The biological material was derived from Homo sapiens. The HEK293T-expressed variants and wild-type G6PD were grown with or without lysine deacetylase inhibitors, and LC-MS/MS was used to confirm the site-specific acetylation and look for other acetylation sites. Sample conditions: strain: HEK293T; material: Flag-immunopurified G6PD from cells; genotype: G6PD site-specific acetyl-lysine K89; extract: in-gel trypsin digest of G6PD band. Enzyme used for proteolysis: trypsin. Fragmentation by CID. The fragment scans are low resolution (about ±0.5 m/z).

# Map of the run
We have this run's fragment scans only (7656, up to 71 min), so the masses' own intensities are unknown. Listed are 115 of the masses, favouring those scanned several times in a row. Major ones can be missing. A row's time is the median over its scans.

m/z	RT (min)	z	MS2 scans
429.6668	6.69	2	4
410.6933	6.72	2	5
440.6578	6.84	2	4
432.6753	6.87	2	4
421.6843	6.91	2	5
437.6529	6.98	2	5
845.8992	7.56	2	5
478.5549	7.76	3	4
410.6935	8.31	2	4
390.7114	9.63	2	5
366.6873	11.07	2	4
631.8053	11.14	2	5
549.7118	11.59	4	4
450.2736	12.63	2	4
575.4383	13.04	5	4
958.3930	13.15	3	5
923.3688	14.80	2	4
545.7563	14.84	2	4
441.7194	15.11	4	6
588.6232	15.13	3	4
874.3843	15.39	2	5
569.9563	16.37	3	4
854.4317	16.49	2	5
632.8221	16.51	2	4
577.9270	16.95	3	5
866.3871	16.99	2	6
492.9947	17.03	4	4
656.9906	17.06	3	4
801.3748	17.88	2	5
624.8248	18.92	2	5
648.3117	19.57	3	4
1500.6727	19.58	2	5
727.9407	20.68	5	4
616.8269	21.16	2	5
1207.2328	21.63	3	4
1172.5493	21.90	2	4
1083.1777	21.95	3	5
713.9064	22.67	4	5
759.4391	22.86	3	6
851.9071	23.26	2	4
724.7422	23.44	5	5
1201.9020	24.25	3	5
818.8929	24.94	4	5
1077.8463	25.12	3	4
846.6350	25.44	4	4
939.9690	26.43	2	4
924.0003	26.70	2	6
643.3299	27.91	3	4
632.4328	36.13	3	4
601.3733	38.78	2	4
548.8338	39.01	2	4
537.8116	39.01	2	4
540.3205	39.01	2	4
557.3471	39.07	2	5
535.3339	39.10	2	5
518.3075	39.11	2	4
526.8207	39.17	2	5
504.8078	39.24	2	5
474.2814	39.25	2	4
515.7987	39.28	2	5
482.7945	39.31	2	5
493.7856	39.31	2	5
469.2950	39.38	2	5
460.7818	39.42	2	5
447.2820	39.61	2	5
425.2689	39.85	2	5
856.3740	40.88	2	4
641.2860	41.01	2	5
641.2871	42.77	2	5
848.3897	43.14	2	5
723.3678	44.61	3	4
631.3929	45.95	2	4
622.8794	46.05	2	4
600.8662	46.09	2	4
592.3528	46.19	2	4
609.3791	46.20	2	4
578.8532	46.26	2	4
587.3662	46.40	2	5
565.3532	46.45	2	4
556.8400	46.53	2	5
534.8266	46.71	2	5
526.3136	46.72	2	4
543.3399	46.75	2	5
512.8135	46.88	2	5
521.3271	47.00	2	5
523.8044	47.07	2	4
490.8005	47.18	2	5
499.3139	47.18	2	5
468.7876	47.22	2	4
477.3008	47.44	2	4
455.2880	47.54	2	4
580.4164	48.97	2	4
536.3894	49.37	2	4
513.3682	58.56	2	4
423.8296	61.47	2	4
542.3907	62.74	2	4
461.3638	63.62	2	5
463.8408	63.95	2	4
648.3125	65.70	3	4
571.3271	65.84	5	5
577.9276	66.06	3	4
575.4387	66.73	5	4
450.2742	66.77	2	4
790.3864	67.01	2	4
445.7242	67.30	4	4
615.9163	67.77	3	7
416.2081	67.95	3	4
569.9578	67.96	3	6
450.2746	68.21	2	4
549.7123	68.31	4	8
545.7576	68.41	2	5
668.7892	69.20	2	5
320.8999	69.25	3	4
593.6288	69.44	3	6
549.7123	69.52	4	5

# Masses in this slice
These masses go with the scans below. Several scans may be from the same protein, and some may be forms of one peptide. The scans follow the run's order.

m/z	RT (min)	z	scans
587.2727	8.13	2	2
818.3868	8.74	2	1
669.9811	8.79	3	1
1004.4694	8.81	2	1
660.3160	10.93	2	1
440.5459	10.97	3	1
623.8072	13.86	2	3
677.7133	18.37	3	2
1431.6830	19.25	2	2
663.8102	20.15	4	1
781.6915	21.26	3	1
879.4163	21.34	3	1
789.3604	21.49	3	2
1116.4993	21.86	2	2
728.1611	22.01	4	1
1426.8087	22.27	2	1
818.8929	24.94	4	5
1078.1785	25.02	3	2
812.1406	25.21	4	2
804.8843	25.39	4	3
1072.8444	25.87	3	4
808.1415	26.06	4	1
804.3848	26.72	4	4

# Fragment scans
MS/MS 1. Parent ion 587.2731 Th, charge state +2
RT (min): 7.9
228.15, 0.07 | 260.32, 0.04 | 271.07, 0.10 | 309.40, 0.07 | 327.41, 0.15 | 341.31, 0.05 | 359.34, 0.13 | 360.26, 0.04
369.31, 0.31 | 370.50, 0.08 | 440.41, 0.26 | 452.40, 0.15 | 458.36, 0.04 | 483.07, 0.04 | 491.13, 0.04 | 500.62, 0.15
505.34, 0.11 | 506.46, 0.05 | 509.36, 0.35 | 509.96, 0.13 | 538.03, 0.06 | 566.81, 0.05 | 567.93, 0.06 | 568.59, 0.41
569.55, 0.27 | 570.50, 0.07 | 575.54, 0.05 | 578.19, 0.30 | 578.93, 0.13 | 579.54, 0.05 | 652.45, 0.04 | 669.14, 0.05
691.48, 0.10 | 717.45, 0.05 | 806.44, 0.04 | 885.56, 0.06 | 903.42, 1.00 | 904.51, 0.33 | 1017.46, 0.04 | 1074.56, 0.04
Assignments:
903.42 y9
509.36 y10++
904.51 y9 iso1
578.19 prec-H2O++
452.40 y9++
505.34 y5
691.48 y7
271.07 b3
538.03 y11++
885.56 y9-H2O
506.46 y5 iso1
669.14 b7
806.44 y8
1074.56 y11
1017.46 y10
652.45 b7-NH3
483.07 b5
Best hit: VGNPDGEGEATK, 0.99
From: Glucose-6-phosphate 1-dehydrogenase (G6PD, P11413)

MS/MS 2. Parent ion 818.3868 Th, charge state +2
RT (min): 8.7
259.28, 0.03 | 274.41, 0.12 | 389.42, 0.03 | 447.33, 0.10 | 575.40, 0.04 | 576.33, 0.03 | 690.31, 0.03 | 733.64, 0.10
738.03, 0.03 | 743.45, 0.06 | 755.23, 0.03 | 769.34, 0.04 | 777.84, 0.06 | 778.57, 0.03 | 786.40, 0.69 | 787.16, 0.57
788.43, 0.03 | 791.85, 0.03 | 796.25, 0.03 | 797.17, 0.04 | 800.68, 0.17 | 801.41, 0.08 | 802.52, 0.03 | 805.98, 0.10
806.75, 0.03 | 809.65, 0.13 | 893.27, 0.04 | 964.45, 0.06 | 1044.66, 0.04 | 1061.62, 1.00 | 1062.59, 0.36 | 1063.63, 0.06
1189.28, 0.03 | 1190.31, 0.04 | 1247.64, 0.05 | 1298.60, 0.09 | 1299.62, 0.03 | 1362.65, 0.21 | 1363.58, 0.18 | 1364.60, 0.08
Assignments:
1061.62 y10
1062.59 y10 iso1
1362.65 b13
1363.58 b13 iso1
809.65 prec-H2O++
274.41 y2
733.64 y13++
447.33 b4
964.45 y9
743.45 b7
1247.64 b12
1044.66 y10-NH3
893.27 y8
575.40 b5
788.43 y7-H2O
389.42 y3
Best hit: VAM(ox)EKPASTNSDDVR, 0.99
From: Glucose-6-phosphate 1-dehydrogenase (G6PD, P11413)

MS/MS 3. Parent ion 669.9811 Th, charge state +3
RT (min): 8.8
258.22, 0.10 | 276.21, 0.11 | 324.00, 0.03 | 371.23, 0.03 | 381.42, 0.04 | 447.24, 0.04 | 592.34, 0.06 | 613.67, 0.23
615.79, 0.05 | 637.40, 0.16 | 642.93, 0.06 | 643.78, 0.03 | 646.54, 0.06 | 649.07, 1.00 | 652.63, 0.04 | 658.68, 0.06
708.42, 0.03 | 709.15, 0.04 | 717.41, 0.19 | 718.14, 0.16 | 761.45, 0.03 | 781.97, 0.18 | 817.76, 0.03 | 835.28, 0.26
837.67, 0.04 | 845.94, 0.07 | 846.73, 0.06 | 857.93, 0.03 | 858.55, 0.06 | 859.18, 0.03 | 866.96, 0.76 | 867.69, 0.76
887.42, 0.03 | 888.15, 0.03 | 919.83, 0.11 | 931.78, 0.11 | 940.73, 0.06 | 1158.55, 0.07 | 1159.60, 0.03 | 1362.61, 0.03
Against scan 2, the neutral mass is about 372.16 Da heavier. Recurring here: scan 2's b4 and b13. Shifted by that mass, divided by the ion's charge: that scan's y2 to 646.54 (y5 here), y3 to 761.45 (y6 here), y13++ to 919.83 (y16++ here).
Assignments:
866.96 b16++
613.67 y16+++
717.41 y13++
637.40 y17+++
931.78 b17++
919.83 y16++
276.21 y2
258.22 y2-H2O
845.94 y15++
646.54 y5
381.42 y6++
447.24 b4
324.00 y5++
761.45 y6
708.42 y13-H2O++
1362.61 b13
Best hit: VAM(ox)EKPASTNSDDVRDEK, 0.90
From: Glucose-6-phosphate 1-dehydrogenase (G6PD, P11413)

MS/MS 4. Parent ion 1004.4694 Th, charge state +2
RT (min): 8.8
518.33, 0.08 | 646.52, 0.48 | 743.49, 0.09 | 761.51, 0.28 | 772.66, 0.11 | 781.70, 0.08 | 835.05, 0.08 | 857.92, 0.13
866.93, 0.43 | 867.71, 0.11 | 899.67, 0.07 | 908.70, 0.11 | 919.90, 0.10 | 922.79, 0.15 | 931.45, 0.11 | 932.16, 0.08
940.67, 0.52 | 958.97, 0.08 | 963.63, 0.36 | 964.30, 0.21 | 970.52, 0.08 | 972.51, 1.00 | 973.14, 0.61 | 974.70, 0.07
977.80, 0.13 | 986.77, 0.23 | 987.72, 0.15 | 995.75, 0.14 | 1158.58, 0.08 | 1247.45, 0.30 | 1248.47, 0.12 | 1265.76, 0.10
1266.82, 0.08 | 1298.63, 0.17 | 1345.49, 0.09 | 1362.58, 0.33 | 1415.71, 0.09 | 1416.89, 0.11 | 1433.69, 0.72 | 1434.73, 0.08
Same neutral mass as scan 3, in a different charge state and at about the same time. Recurring here: scan 3's b13, b16++, y5, y6 and y16++.
Assignments:
1433.69 y13
646.52 y5
866.93 b16++
963.63 y8
1362.58 b13
1247.45 b12
761.51 y6
995.75 prec-H2O++
1248.47 b12 iso1
931.45 b9
919.90 y16++
1265.76 y11
743.49 b7
1345.49 b13-NH3
1415.71 y13-H2O
781.70 y14++
1266.82 y11 iso1
1434.73 y13 iso1
Best hit: VAM(ox)EKPASTNSDDVRDEK, 0.99
From: Glucose-6-phosphate 1-dehydrogenase (G6PD, P11413)

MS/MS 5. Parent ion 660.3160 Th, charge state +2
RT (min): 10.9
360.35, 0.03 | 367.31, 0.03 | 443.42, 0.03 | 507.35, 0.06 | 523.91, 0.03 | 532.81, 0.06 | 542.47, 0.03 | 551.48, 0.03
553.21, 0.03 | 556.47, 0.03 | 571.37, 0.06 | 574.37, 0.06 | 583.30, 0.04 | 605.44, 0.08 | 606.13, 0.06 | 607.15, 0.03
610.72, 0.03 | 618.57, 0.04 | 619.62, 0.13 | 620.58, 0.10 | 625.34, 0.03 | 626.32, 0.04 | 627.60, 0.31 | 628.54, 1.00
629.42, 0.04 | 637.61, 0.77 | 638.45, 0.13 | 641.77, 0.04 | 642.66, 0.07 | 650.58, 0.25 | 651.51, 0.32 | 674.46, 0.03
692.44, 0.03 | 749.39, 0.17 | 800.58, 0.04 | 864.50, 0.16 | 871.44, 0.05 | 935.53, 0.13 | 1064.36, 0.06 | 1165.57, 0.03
Assignments:
651.51 prec-H2O++
749.39 y5
864.50 y6
935.53 y7
507.35 y3
571.37 b6
532.81 y8++
583.30 y9++
553.21 b6-H2O
1165.57 y9
360.35 y2
367.31 b4-H2O
Best hit: GPTEADELM(ox)K(cam)R, 0.75; or none of these, 0.25
From: Glucose-6-phosphate 1-dehydrogenase (G6PD, P11413), if the peptide is right

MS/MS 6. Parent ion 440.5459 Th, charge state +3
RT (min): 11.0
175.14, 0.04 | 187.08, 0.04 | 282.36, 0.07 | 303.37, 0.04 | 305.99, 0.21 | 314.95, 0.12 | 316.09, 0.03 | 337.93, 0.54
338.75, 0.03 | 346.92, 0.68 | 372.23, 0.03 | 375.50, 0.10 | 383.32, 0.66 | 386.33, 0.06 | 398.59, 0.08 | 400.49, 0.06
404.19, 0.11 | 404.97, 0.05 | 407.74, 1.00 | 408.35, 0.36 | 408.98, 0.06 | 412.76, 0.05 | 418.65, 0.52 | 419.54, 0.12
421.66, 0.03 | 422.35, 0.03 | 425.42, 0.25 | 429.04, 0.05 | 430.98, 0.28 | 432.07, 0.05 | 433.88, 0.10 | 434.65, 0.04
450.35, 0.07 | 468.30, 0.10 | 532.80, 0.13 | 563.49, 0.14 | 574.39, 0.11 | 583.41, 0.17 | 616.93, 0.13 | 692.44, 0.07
Assignments:
346.92 y5++
337.93 y5-H2O++
430.98 y7-H2O++
305.99 b6-H2O++
583.41 y9++
563.49 y4
532.80 y8++
314.95 b6++
404.19 y6++
574.39 y9-H2O++
282.36 y4++
692.44 y5
450.35 y3
303.37 y2
175.14 y1
Best hit: GPTE(cam)ADELM(ox)KR, 0.35; or GPTEAD(cam)ELM(ox)KR, 0.30; or GPTEADE(cam)LM(ox)KR, 0.05; or none of these, 0.30
From: Glucose-6-phosphate 1-dehydrogenase (G6PD, P11413), if the peptide is right

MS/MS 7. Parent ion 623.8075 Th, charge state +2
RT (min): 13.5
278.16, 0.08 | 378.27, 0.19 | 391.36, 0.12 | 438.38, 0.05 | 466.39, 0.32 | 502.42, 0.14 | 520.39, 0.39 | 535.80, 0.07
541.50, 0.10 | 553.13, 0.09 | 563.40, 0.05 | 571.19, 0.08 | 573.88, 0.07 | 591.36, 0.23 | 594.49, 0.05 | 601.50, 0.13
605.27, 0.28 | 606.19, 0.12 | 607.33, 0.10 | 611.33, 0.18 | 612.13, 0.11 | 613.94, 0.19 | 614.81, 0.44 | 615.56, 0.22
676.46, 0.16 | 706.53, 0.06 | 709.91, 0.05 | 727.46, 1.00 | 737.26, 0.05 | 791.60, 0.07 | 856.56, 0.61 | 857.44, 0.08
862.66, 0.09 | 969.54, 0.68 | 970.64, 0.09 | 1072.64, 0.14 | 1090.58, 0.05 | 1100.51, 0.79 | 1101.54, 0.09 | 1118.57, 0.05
Assignments:
727.46 b7
1100.51 b10
969.54 b9
856.56 b8
614.81 prec-H2O++
520.39 y4
1072.64 y10-H2O or a10
502.42 y4-H2O
391.36 y3
541.50 b5
1101.54 b10 iso1
970.64 b9 iso1
857.44 b8 iso1
278.16 y2
706.53 y6
1090.58 y10
594.49 b6-H2O
Best hit: RGPTEADELMK, 0.99
From: Glucose-6-phosphate 1-dehydrogenase (G6PD, P11413)

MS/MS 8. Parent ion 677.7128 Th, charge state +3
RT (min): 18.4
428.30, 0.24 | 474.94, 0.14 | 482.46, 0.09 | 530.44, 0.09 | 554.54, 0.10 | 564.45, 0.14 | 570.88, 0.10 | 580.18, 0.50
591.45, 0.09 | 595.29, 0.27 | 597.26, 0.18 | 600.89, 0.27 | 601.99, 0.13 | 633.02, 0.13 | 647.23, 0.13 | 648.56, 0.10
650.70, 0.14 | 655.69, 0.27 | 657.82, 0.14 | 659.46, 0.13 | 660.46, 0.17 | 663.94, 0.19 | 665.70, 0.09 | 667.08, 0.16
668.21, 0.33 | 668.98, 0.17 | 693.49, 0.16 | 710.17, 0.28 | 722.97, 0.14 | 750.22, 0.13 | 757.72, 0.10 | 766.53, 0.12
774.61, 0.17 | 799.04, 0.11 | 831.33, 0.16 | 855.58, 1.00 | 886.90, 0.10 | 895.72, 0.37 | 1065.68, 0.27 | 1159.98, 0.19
Assignments:
855.58 y7
580.18 b10-H2O++
895.72 y15++
710.17 y12++ or b12-H2O++
595.29 y5
1065.68 y9
428.30 y7++
774.61 y13++
831.33 y14++
474.94 b8-H2O++
554.54 y14+++
482.46 y4
Best hit: QIELEKPKPIPYIYGSR, 0.99
From: Glucose-6-phosphate 1-dehydrogenase (G6PD, P11413)

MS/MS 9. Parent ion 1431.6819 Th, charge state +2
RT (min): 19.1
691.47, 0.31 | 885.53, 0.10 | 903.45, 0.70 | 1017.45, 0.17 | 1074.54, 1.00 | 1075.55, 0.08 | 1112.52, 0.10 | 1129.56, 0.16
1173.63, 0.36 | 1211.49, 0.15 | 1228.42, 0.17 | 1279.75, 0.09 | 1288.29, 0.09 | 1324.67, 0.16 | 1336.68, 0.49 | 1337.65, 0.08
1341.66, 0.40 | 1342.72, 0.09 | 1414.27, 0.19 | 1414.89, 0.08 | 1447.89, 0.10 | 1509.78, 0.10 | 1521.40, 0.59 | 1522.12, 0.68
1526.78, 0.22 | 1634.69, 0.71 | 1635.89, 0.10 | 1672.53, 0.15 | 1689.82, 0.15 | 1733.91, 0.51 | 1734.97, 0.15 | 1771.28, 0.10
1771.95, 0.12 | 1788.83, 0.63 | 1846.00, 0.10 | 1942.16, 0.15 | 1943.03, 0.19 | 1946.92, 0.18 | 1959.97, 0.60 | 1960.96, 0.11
Assignments:
1074.54 y11
1634.69 y16
903.45 y9
1788.83 b16
1959.97 b18
1521.40 y15
1733.91 y17
1336.68 y13
1341.66 b12
1173.63 y12
691.47 y7
1526.78 b14
1946.92 y19
1228.42 b11
1017.45 y10
1324.67 b12-NH3
1129.56 b10
1942.16 b18-H2O
1734.97 y17 iso1
1689.82 b15
1211.49 b11-NH3
1771.95 b16-NH3
1960.96 b18 iso1
1112.52 b10-NH3
1509.78 b14-NH3
885.53 y9-H2O
1846.00 b17
1342.72 b12 iso1
1075.55 y11 iso1
1337.65 y13 iso1
Best hit: C(cam)ISE(me)VQANNVVLGQYVGNPDGEGEATK, 0.35; or none of these, 0.65
From: Glucose-6-phosphate 1-dehydrogenase (G6PD, P11413), if the peptide is right

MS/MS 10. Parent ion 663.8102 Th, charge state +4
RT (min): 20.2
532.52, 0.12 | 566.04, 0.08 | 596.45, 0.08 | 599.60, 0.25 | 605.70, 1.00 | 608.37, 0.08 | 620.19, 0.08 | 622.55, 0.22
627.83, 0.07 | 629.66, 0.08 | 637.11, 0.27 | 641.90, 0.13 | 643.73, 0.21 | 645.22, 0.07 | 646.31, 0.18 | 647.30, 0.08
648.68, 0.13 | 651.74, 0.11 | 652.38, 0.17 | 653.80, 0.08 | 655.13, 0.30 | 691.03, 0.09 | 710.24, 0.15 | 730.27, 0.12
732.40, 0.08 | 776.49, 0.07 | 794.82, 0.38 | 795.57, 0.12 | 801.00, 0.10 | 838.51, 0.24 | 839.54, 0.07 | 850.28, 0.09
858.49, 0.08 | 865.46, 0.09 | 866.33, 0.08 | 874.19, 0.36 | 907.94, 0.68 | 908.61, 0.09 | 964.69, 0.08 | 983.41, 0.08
Assignments:
605.70 y15+++
907.94 y15++
794.82 y13++
838.51 b7
622.55 y10++
730.27 y12++
566.04 y9++
839.54 b7 iso1
Best hit: KP(ox)GMFFNPEESELDLTYGN(deam)RYK, 0.35; or KPGM(ox)FFNPEESELDLTYGN(deam)RYK, 0.35; or none of these, 0.30
From: Glucose-6-phosphate 1-dehydrogenase (G6PD, P11413), if the peptide is right

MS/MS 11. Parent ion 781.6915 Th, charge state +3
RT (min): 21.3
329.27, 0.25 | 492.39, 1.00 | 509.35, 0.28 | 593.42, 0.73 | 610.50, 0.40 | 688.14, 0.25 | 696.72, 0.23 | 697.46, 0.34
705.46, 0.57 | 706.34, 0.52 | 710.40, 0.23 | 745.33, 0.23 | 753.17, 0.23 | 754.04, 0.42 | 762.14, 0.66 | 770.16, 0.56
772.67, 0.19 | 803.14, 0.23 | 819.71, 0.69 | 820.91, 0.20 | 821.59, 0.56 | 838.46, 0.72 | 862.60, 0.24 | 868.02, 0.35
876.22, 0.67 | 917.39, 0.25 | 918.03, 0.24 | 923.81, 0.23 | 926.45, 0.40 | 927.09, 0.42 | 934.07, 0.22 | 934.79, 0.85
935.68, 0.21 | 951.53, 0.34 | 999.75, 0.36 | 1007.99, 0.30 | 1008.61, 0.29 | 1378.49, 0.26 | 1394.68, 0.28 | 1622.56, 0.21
Assignments:
492.39 y4
934.79 y8
593.42 y5
838.46 b7
819.71 b14++
876.22 b15++
762.14 b13++
821.59 y7
926.45 b16++
1007.99 b17++
329.27 y3
753.17 b13-H2O++
Best hit: KP(ox)GMFFNPEESELDLTYGN(-nh3)R, 0.20; or KPGM(ox)FFNPEESELDLTYGN(-nh3)R, 0.15; or none of these, 0.65
From: Glucose-6-phosphate 1-dehydrogenase (G6PD, P11413), if the peptide is right

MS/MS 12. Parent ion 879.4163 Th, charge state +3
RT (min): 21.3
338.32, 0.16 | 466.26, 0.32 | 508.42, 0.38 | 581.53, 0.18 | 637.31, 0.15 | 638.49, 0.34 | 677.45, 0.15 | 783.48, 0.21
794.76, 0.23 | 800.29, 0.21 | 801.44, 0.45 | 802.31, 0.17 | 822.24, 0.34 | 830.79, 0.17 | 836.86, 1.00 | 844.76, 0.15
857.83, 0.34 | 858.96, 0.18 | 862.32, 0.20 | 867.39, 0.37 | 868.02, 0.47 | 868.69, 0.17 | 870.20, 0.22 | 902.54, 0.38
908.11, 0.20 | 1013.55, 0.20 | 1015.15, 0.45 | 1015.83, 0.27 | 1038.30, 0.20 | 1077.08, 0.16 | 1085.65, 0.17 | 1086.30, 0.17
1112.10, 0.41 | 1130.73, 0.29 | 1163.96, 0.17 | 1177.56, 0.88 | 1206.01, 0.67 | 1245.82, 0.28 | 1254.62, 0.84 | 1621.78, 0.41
Assignments:
836.86 y21+++
1177.56 b10 or y19++
1254.62 y21++
1206.01 y20++
868.02 b15++
801.44 y6
1621.78 b14
1112.10 y18++
508.42 y8++
902.54 y7
822.24 b7
638.49 y5
466.26 y3
1130.73 y9
1245.82 b21++ or y21-H2O++
1015.83 y8
794.76 y13++
783.48 y6-H2O
908.11 y15++
1038.30 y17++
581.53 y4
802.31 y6 iso1
830.79 b21+++ or y21-H2O+++
1086.30 b19++
1163.96 b20++
1077.08 b19-H2O++
Best hit: KPGMFFNPEESELDLTYGN(deam)RYK, 0.95
From: Glucose-6-phosphate 1-dehydrogenase (G6PD, P11413)

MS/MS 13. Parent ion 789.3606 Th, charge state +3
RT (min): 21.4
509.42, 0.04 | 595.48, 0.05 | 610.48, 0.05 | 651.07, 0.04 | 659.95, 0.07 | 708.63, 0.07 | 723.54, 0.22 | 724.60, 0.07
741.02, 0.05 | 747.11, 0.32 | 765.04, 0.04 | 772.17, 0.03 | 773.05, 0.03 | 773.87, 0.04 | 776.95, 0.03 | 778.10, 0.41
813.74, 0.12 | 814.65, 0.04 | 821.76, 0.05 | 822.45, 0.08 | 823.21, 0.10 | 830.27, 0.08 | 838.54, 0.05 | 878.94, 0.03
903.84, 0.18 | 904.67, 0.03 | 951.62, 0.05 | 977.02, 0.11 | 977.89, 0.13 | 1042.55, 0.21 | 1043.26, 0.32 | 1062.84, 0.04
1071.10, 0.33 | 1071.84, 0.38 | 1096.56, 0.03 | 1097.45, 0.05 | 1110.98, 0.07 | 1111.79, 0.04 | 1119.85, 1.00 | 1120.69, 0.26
Assignments: no assignments
Best hit: unidentified

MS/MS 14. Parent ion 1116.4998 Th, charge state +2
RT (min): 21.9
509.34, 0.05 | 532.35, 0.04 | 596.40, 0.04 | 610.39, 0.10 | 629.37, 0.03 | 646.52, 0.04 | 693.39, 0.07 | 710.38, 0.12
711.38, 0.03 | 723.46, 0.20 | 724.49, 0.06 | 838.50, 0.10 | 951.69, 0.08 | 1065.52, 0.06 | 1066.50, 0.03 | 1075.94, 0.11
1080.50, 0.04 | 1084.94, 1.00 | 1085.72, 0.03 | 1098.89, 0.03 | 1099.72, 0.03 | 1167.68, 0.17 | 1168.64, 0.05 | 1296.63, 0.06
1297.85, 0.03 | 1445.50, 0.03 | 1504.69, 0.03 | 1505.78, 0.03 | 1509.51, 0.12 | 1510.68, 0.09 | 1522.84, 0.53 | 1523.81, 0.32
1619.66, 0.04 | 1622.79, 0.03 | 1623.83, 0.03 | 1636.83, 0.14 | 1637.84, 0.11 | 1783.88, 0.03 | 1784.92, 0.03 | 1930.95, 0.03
Assignments:
1522.84 y13
1523.81 y13 iso1
723.46 y6
1167.68 y10
1636.83 y14
710.38 b6
1509.51 b13
1637.84 y14 iso1
838.50 y7
610.39 y5
1510.68 b13 iso1
951.69 y8
693.39 b6-NH3
724.49 y6 iso1
1065.52 b9
1296.63 y11
509.34 y4
1168.64 y10 iso1
1080.50 y9
596.40 b5
1783.88 y15
1505.78 y13-NH3
1784.92 y15 iso1
1622.79 b14
1066.50 b9 iso1
711.38 b6 iso1
1623.83 b14 iso1
1930.95 y16
1504.69 y13-H2O
Best hit: P(ox)GMFFNPEESELDLTYGNR, 0.55; or PGM(ox)FFNPEESELDLTYGNR, 0.45
From: Glucose-6-phosphate 1-dehydrogenase (G6PD, P11413)

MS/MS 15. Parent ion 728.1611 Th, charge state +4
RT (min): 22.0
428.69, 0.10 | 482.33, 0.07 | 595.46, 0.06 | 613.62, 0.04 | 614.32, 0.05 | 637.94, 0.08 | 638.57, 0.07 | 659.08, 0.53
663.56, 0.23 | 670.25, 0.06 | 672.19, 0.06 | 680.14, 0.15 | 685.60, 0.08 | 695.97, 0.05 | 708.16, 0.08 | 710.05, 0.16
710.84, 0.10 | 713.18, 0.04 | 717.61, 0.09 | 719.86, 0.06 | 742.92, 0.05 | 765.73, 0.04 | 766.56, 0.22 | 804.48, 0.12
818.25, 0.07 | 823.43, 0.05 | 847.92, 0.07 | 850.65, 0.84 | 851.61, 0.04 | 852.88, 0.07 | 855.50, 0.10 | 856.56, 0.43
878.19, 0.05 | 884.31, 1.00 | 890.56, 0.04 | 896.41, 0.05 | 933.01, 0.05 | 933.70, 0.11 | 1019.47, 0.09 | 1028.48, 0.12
Assignments:
884.31 y22+++
710.05 y12++
804.48 b7-H2O or b20-H2O+++
1028.48 b17++
933.70 b8-NH3
428.69 y7++
855.50 y7
685.60 b6
482.33 y4
595.46 y5
Best hit: IFTPLLHQIELE(cam)KPKPIPYIYGSR, 0.10; or IFTPLLHQIE(cam)LEKPKPIPYIYGSR, 0.10; or IFTPLLH(cam)QIELEKPKPIPYIYGSR, 0.10; or none of these, 0.70
From: Glucose-6-phosphate 1-dehydrogenase (G6PD, P11413), if the peptide is right

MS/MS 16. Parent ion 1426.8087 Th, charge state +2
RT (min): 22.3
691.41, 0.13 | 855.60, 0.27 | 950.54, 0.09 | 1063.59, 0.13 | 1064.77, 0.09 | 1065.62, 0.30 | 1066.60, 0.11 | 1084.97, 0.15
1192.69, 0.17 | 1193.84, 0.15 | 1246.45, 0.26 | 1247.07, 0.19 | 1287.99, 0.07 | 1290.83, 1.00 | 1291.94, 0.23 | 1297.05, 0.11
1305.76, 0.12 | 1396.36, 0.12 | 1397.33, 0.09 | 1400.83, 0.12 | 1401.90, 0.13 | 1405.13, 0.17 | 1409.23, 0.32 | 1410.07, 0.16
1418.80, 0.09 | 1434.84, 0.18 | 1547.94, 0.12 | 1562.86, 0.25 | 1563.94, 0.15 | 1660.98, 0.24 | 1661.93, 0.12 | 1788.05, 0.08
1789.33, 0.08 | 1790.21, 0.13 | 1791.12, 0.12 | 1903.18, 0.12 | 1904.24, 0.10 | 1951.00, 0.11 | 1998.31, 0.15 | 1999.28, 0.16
Assignments:
1290.83 y11
1065.62 y9
855.60 y7
1246.45 y21++
1562.86 b13
1660.98 y14
1291.94 y11 iso1
1434.84 b12
1192.69 b10
1999.28 b17 iso1
1998.31 b17
1084.97 y18++
1563.94 b13 iso1
1790.21 y15
1063.59 b9
1401.90 y12-NH3
1903.18 y16
1305.76 b11
1791.12 y15 iso1
1661.93 y14 iso1
1547.94 y13
1400.83 y12-H2O
1297.05 y22++
1066.60 y9 iso1
1904.24 y16 iso1
1418.80 y12
950.54 b8
1064.77 b9 iso1
1788.05 b15
Best hit: IFTPLLHQIELEKPKPIPYIYGSR, 0.99
From: Glucose-6-phosphate 1-dehydrogenase (G6PD, P11413)

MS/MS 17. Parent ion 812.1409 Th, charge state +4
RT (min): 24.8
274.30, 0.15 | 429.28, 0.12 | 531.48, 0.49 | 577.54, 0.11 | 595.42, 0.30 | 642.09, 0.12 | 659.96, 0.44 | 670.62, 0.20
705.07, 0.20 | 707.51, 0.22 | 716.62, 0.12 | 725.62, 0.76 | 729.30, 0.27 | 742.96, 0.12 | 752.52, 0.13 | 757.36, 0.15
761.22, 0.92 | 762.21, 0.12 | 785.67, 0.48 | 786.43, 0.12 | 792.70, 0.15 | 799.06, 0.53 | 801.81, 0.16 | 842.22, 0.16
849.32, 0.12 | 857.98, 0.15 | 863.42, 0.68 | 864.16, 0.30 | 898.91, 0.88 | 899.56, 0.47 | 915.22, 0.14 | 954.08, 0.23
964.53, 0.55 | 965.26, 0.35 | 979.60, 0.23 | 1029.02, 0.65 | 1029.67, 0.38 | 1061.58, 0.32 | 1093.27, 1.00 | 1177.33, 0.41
Assignments:
1093.27 b18++
761.22 y14++
898.91 b15++
725.62 y13++ or b6
863.42 b14++
1029.02 b17++
964.53 y9
659.96 y12++
1177.33 b20++
1061.58 y10
595.42 y11++
729.30 b18+++
954.08 y17++
707.51 b6-H2O
670.62 b11++
801.81 y15-H2O++ or y15-NH3++
757.36 b12++
274.30 y2
857.98 y16-H2O++
915.22 b24+++
Best hit: DVMQNHLLQM(ox)LC(pam)LVAMEKPASTNSDDVR, 0.25; or DVM(ox)QNHLLQMLC(pam)LVAMEKPASTNSDDVR, 0.10; or none of these, 0.65
From: Glucose-6-phosphate 1-dehydrogenase (G6PD, P11413), if the peptide is right

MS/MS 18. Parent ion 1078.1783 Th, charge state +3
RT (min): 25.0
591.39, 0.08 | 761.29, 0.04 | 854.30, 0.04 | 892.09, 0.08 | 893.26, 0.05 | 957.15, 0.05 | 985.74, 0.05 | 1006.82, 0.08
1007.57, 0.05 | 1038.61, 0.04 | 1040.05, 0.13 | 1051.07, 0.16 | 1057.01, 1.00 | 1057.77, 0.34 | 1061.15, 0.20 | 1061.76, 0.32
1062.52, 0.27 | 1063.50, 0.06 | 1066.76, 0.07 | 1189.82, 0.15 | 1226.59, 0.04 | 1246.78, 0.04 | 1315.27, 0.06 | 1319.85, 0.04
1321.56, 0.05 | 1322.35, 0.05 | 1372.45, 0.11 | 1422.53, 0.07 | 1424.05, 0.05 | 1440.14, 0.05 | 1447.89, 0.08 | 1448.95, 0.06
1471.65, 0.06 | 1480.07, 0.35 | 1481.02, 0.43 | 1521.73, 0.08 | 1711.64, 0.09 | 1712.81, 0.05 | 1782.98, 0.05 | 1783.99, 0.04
Assignments:
1480.07 b26++
1189.82 y21++
1040.05 y27+++
1372.45 y24++
1711.64 b14
892.09 b15++
591.39 y5
1521.73 y14
1315.27 y23++
1782.98 b15
1712.81 b14 iso1
854.30 b7
761.29 y14++
1319.85 y12
1246.78 y22++
1226.59 b10
1783.99 b15 iso1
Best hit: DVM(ox)QNHLLQMLC(cam)LVAMEKPASTN(deam)SDDVR, 0.75; or none of these, 0.25
From: Glucose-6-phosphate 1-dehydrogenase (G6PD, P11413), if the peptide is right

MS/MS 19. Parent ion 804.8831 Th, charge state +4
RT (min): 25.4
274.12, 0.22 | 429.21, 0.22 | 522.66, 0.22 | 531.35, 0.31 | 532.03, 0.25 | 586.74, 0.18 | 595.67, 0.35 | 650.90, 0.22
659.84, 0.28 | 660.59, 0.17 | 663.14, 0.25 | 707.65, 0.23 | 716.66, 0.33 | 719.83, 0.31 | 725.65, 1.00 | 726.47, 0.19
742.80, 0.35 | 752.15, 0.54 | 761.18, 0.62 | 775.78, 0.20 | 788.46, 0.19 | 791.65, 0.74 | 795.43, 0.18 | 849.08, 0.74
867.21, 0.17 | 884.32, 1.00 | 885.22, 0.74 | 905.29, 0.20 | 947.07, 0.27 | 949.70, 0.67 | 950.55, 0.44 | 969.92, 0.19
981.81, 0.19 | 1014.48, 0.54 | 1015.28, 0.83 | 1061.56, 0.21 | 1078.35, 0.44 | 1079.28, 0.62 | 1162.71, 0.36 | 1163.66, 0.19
Assignments:
884.32 b15++
849.08 b14++
949.70 b16++
761.18 y14++
1014.48 b17++
1078.35 b18++
1162.71 b20++
742.80 b12++
531.35 y10++
659.84 y12++
947.07 y17++
663.14 b11++
274.12 y2
1061.56 y10
775.78 b20+++
905.29 b24+++
788.46 y7-H2O
981.81 b26+++
867.21 y16++
Best hit: DVMQN(deam)HLLQMLC(cam)LVAMEKPASTNSDDVR, 0.40; or DVMQ(deam)NHLLQMLC(cam)LVAMEKPASTNSDDVR, 0.30; or DVMQNHLLQ(deam)MLC(cam)LVAMEKPASTNSDDVR, 0.15; or none of these, 0.15
From: Glucose-6-phosphate 1-dehydrogenase (G6PD, P11413)

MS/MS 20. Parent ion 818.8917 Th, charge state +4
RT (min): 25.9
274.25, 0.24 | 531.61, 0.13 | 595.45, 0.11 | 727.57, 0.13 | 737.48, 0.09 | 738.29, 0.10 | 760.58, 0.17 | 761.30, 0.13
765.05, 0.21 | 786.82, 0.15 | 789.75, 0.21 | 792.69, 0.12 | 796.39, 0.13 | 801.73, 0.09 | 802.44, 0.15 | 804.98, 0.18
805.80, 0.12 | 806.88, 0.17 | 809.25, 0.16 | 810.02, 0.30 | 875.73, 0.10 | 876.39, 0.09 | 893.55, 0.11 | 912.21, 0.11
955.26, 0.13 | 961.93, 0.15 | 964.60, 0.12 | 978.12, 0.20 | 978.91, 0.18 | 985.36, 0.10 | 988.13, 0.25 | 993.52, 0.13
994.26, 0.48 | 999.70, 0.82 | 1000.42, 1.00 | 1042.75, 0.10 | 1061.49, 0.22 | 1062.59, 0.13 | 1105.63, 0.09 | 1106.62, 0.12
Assignments:
1000.42 b26+++
810.02 y15++
274.25 y2
1061.49 y10
978.12 b16++
761.30 y14++
1062.59 y10 iso1
1106.62 b18++
964.60 y9
893.55 y8
595.45 y11++
738.29 b18+++
1042.75 b17++
876.39 y8-NH3
Best hit: DVMQNH(cam)LLQMLC(cam)LVAMEKPASTNSDDVR, 0.15; or DVMQNHLLQM(cam)LC(cam)LVAMEKPASTNSDDVR, 0.15; or none of these, 0.70
From: Glucose-6-phosphate 1-dehydrogenase (G6PD, P11413), if the peptide is right

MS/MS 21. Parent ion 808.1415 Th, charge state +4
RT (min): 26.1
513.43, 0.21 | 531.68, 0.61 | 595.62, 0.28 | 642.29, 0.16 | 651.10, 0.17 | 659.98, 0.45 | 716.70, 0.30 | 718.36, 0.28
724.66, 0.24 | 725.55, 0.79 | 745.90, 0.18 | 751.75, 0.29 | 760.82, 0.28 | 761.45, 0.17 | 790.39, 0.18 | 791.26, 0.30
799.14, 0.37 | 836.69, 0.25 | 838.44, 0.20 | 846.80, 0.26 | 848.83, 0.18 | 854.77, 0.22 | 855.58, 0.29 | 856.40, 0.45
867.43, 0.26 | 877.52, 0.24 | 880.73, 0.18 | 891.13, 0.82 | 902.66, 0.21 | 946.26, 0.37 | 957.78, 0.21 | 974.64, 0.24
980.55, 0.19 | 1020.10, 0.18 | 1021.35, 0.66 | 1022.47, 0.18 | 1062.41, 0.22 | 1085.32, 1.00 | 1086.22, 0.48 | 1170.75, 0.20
Assignments: no assignments
Best hit: unidentified

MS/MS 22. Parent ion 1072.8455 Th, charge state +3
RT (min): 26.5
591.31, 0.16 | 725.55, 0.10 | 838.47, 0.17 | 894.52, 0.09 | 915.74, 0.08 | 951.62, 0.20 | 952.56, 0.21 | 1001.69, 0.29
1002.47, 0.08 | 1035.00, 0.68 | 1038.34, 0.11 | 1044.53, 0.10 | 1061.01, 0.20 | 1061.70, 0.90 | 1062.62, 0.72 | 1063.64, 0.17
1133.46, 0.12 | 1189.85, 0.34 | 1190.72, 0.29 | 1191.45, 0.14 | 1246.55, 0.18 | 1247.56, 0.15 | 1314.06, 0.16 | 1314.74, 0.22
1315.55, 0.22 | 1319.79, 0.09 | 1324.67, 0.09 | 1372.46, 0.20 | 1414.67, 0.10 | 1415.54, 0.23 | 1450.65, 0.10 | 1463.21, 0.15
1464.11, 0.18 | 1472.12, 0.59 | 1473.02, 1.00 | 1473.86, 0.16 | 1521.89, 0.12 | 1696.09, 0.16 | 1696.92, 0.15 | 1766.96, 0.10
Assignments:
1061.70 b9-H2O
1062.62 y10
1472.12 b26++
1189.85 y21++
1001.69 y26+++
1190.72 y11
1315.55 y23++
1372.46 y24++
951.62 b8
1063.64 y10 iso1
838.47 b7
1696.09 b14
591.31 y5
1314.06 b23++
1463.21 b26-H2O++
1696.92 b14 iso1
1133.46 y20++
1521.89 y14 or b27++
1044.53 y10-H2O
1450.65 y13
1414.67 b25++
725.55 b6
1766.96 b15
894.52 y8
1319.79 y12
Best hit: DVMQNHLLQMLC(cam)LVAMEKPASTN(deam)SDDVR, 0.95
From: Glucose-6-phosphate 1-dehydrogenase (G6PD, P11413)

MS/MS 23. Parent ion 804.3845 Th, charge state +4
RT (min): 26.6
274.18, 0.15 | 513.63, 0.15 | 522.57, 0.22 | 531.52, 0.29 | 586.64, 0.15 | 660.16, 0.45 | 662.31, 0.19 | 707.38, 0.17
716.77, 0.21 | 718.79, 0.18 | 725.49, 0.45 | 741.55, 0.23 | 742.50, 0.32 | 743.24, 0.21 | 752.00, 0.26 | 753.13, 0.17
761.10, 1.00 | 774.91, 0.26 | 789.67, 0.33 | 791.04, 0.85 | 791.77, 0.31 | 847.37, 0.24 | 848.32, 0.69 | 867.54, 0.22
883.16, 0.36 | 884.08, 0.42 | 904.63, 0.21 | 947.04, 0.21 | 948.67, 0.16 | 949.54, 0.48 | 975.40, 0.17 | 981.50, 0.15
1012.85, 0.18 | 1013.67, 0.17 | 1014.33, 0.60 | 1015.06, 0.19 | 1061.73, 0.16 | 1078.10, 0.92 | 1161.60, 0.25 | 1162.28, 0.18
Assignments:
761.10 y14++
848.32 b14++
1014.33 b27+++
660.16 y12++
725.49 y13++
883.16 b15++
531.52 y10++
752.00 y14-H2O++
774.91 b20+++
1161.60 b20++
904.63 b24+++
947.04 y17++
662.31 b11++
718.79 b18+++
1061.73 y10
981.50 b26+++
274.18 y2
Best hit: DVM(ox)QN(-nh3)HLLQMLC(cam)LVAMEKPASTNSDDVR, 0.20; or DVM(ox)QNHLLQ(-nh3)MLC(cam)LVAMEKPASTNSDDVR, 0.05; or DVMQNHLLQ(-nh3)M(ox)LC(cam)LVAMEKPASTNSDDVR, 0.05; or DVM(ox)Q(-nh3)NHLLQMLC(cam)LVAMEKPASTNSDDVR, 0.05; or none of these, 0.65
From: Glucose-6-phosphate 1-dehydrogenase (G6PD, P11413), if the peptide is right

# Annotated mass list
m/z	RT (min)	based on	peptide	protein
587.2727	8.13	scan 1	VGNPDGEGEATK	G6PD
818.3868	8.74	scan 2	VAM(ox)EKPASTNSDDVR	G6PD
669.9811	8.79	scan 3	VAM(ox)EKPASTNSDDVRDEK	G6PD
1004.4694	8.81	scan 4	VAM(ox)EKPASTNSDDVRDEK	G6PD
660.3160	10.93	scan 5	GPTEADELM(ox)K(cam)R (uncertain)	G6PD, if the peptide is right
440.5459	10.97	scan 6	GPTE(cam)ADELM(ox)KR (only a guess)	G6PD, if the peptide is right
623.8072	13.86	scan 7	RGPTEADELMK	G6PD
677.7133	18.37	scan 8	QIELEKPKPIPYIYGSR	G6PD
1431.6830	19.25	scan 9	C(cam)ISE(me)VQANNVVLGQYVGNPDGEGEATK (only a guess)	G6PD, if the peptide is right
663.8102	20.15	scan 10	KP(ox)GMFFNPEESELDLTYGN(deam)RYK (only a guess)	G6PD, if the peptide is right
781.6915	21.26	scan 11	KP(ox)GMFFNPEESELDLTYGN(-nh3)R (only a guess)	G6PD, if the peptide is right
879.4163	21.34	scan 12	KPGMFFNPEESELDLTYGN(deam)RYK	G6PD
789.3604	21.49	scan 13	unknown	-
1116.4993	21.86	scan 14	P(ox)GMFFNPEESELDLTYGNR (site uncertain)	G6PD
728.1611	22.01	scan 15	IFTPLLHQIELE(cam)KPKPIPYIYGSR (only a guess)	G6PD, if the peptide is right
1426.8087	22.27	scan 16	IFTPLLHQIELEKPKPIPYIYGSR	G6PD
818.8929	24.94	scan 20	DVMQNH(cam)LLQMLC(cam)LVAMEKPASTNSDDVR (only a guess)	G6PD, if the peptide is right
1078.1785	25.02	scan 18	DVM(ox)QNHLLQMLC(cam)LVAMEKPASTN(deam)SDDVR (uncertain)	G6PD, if the peptide is right
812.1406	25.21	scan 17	DVMQNHLLQM(ox)LC(pam)LVAMEKPASTNSDDVR (only a guess)	G6PD, if the peptide is right
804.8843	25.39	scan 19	DVMQN(deam)HLLQMLC(cam)LVAMEKPASTNSDDVR (site uncertain)	G6PD
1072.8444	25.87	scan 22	DVMQNHLLQMLC(cam)LVAMEKPASTN(deam)SDDVR	G6PD
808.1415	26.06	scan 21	unknown	-
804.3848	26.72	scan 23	DVM(ox)QN(-nh3)HLLQMLC(cam)LVAMEKPASTNSDDVR (only a guess)	G6PD, if the peptide is right

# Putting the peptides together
- Scans 1, 2, 3, 4, 7, 8, 12, 14, 16, 19 and 22: 9 peptides of Glucose-6-phosphate 1-dehydrogenase (G6PD, P11413). These scans cover residues 258-288, 309-320, 408-429 and 464-497 of its 515 residues. Scans 5, 6, 9, 10, 11, 15, 17, 18, 20 and 23 may belong here too.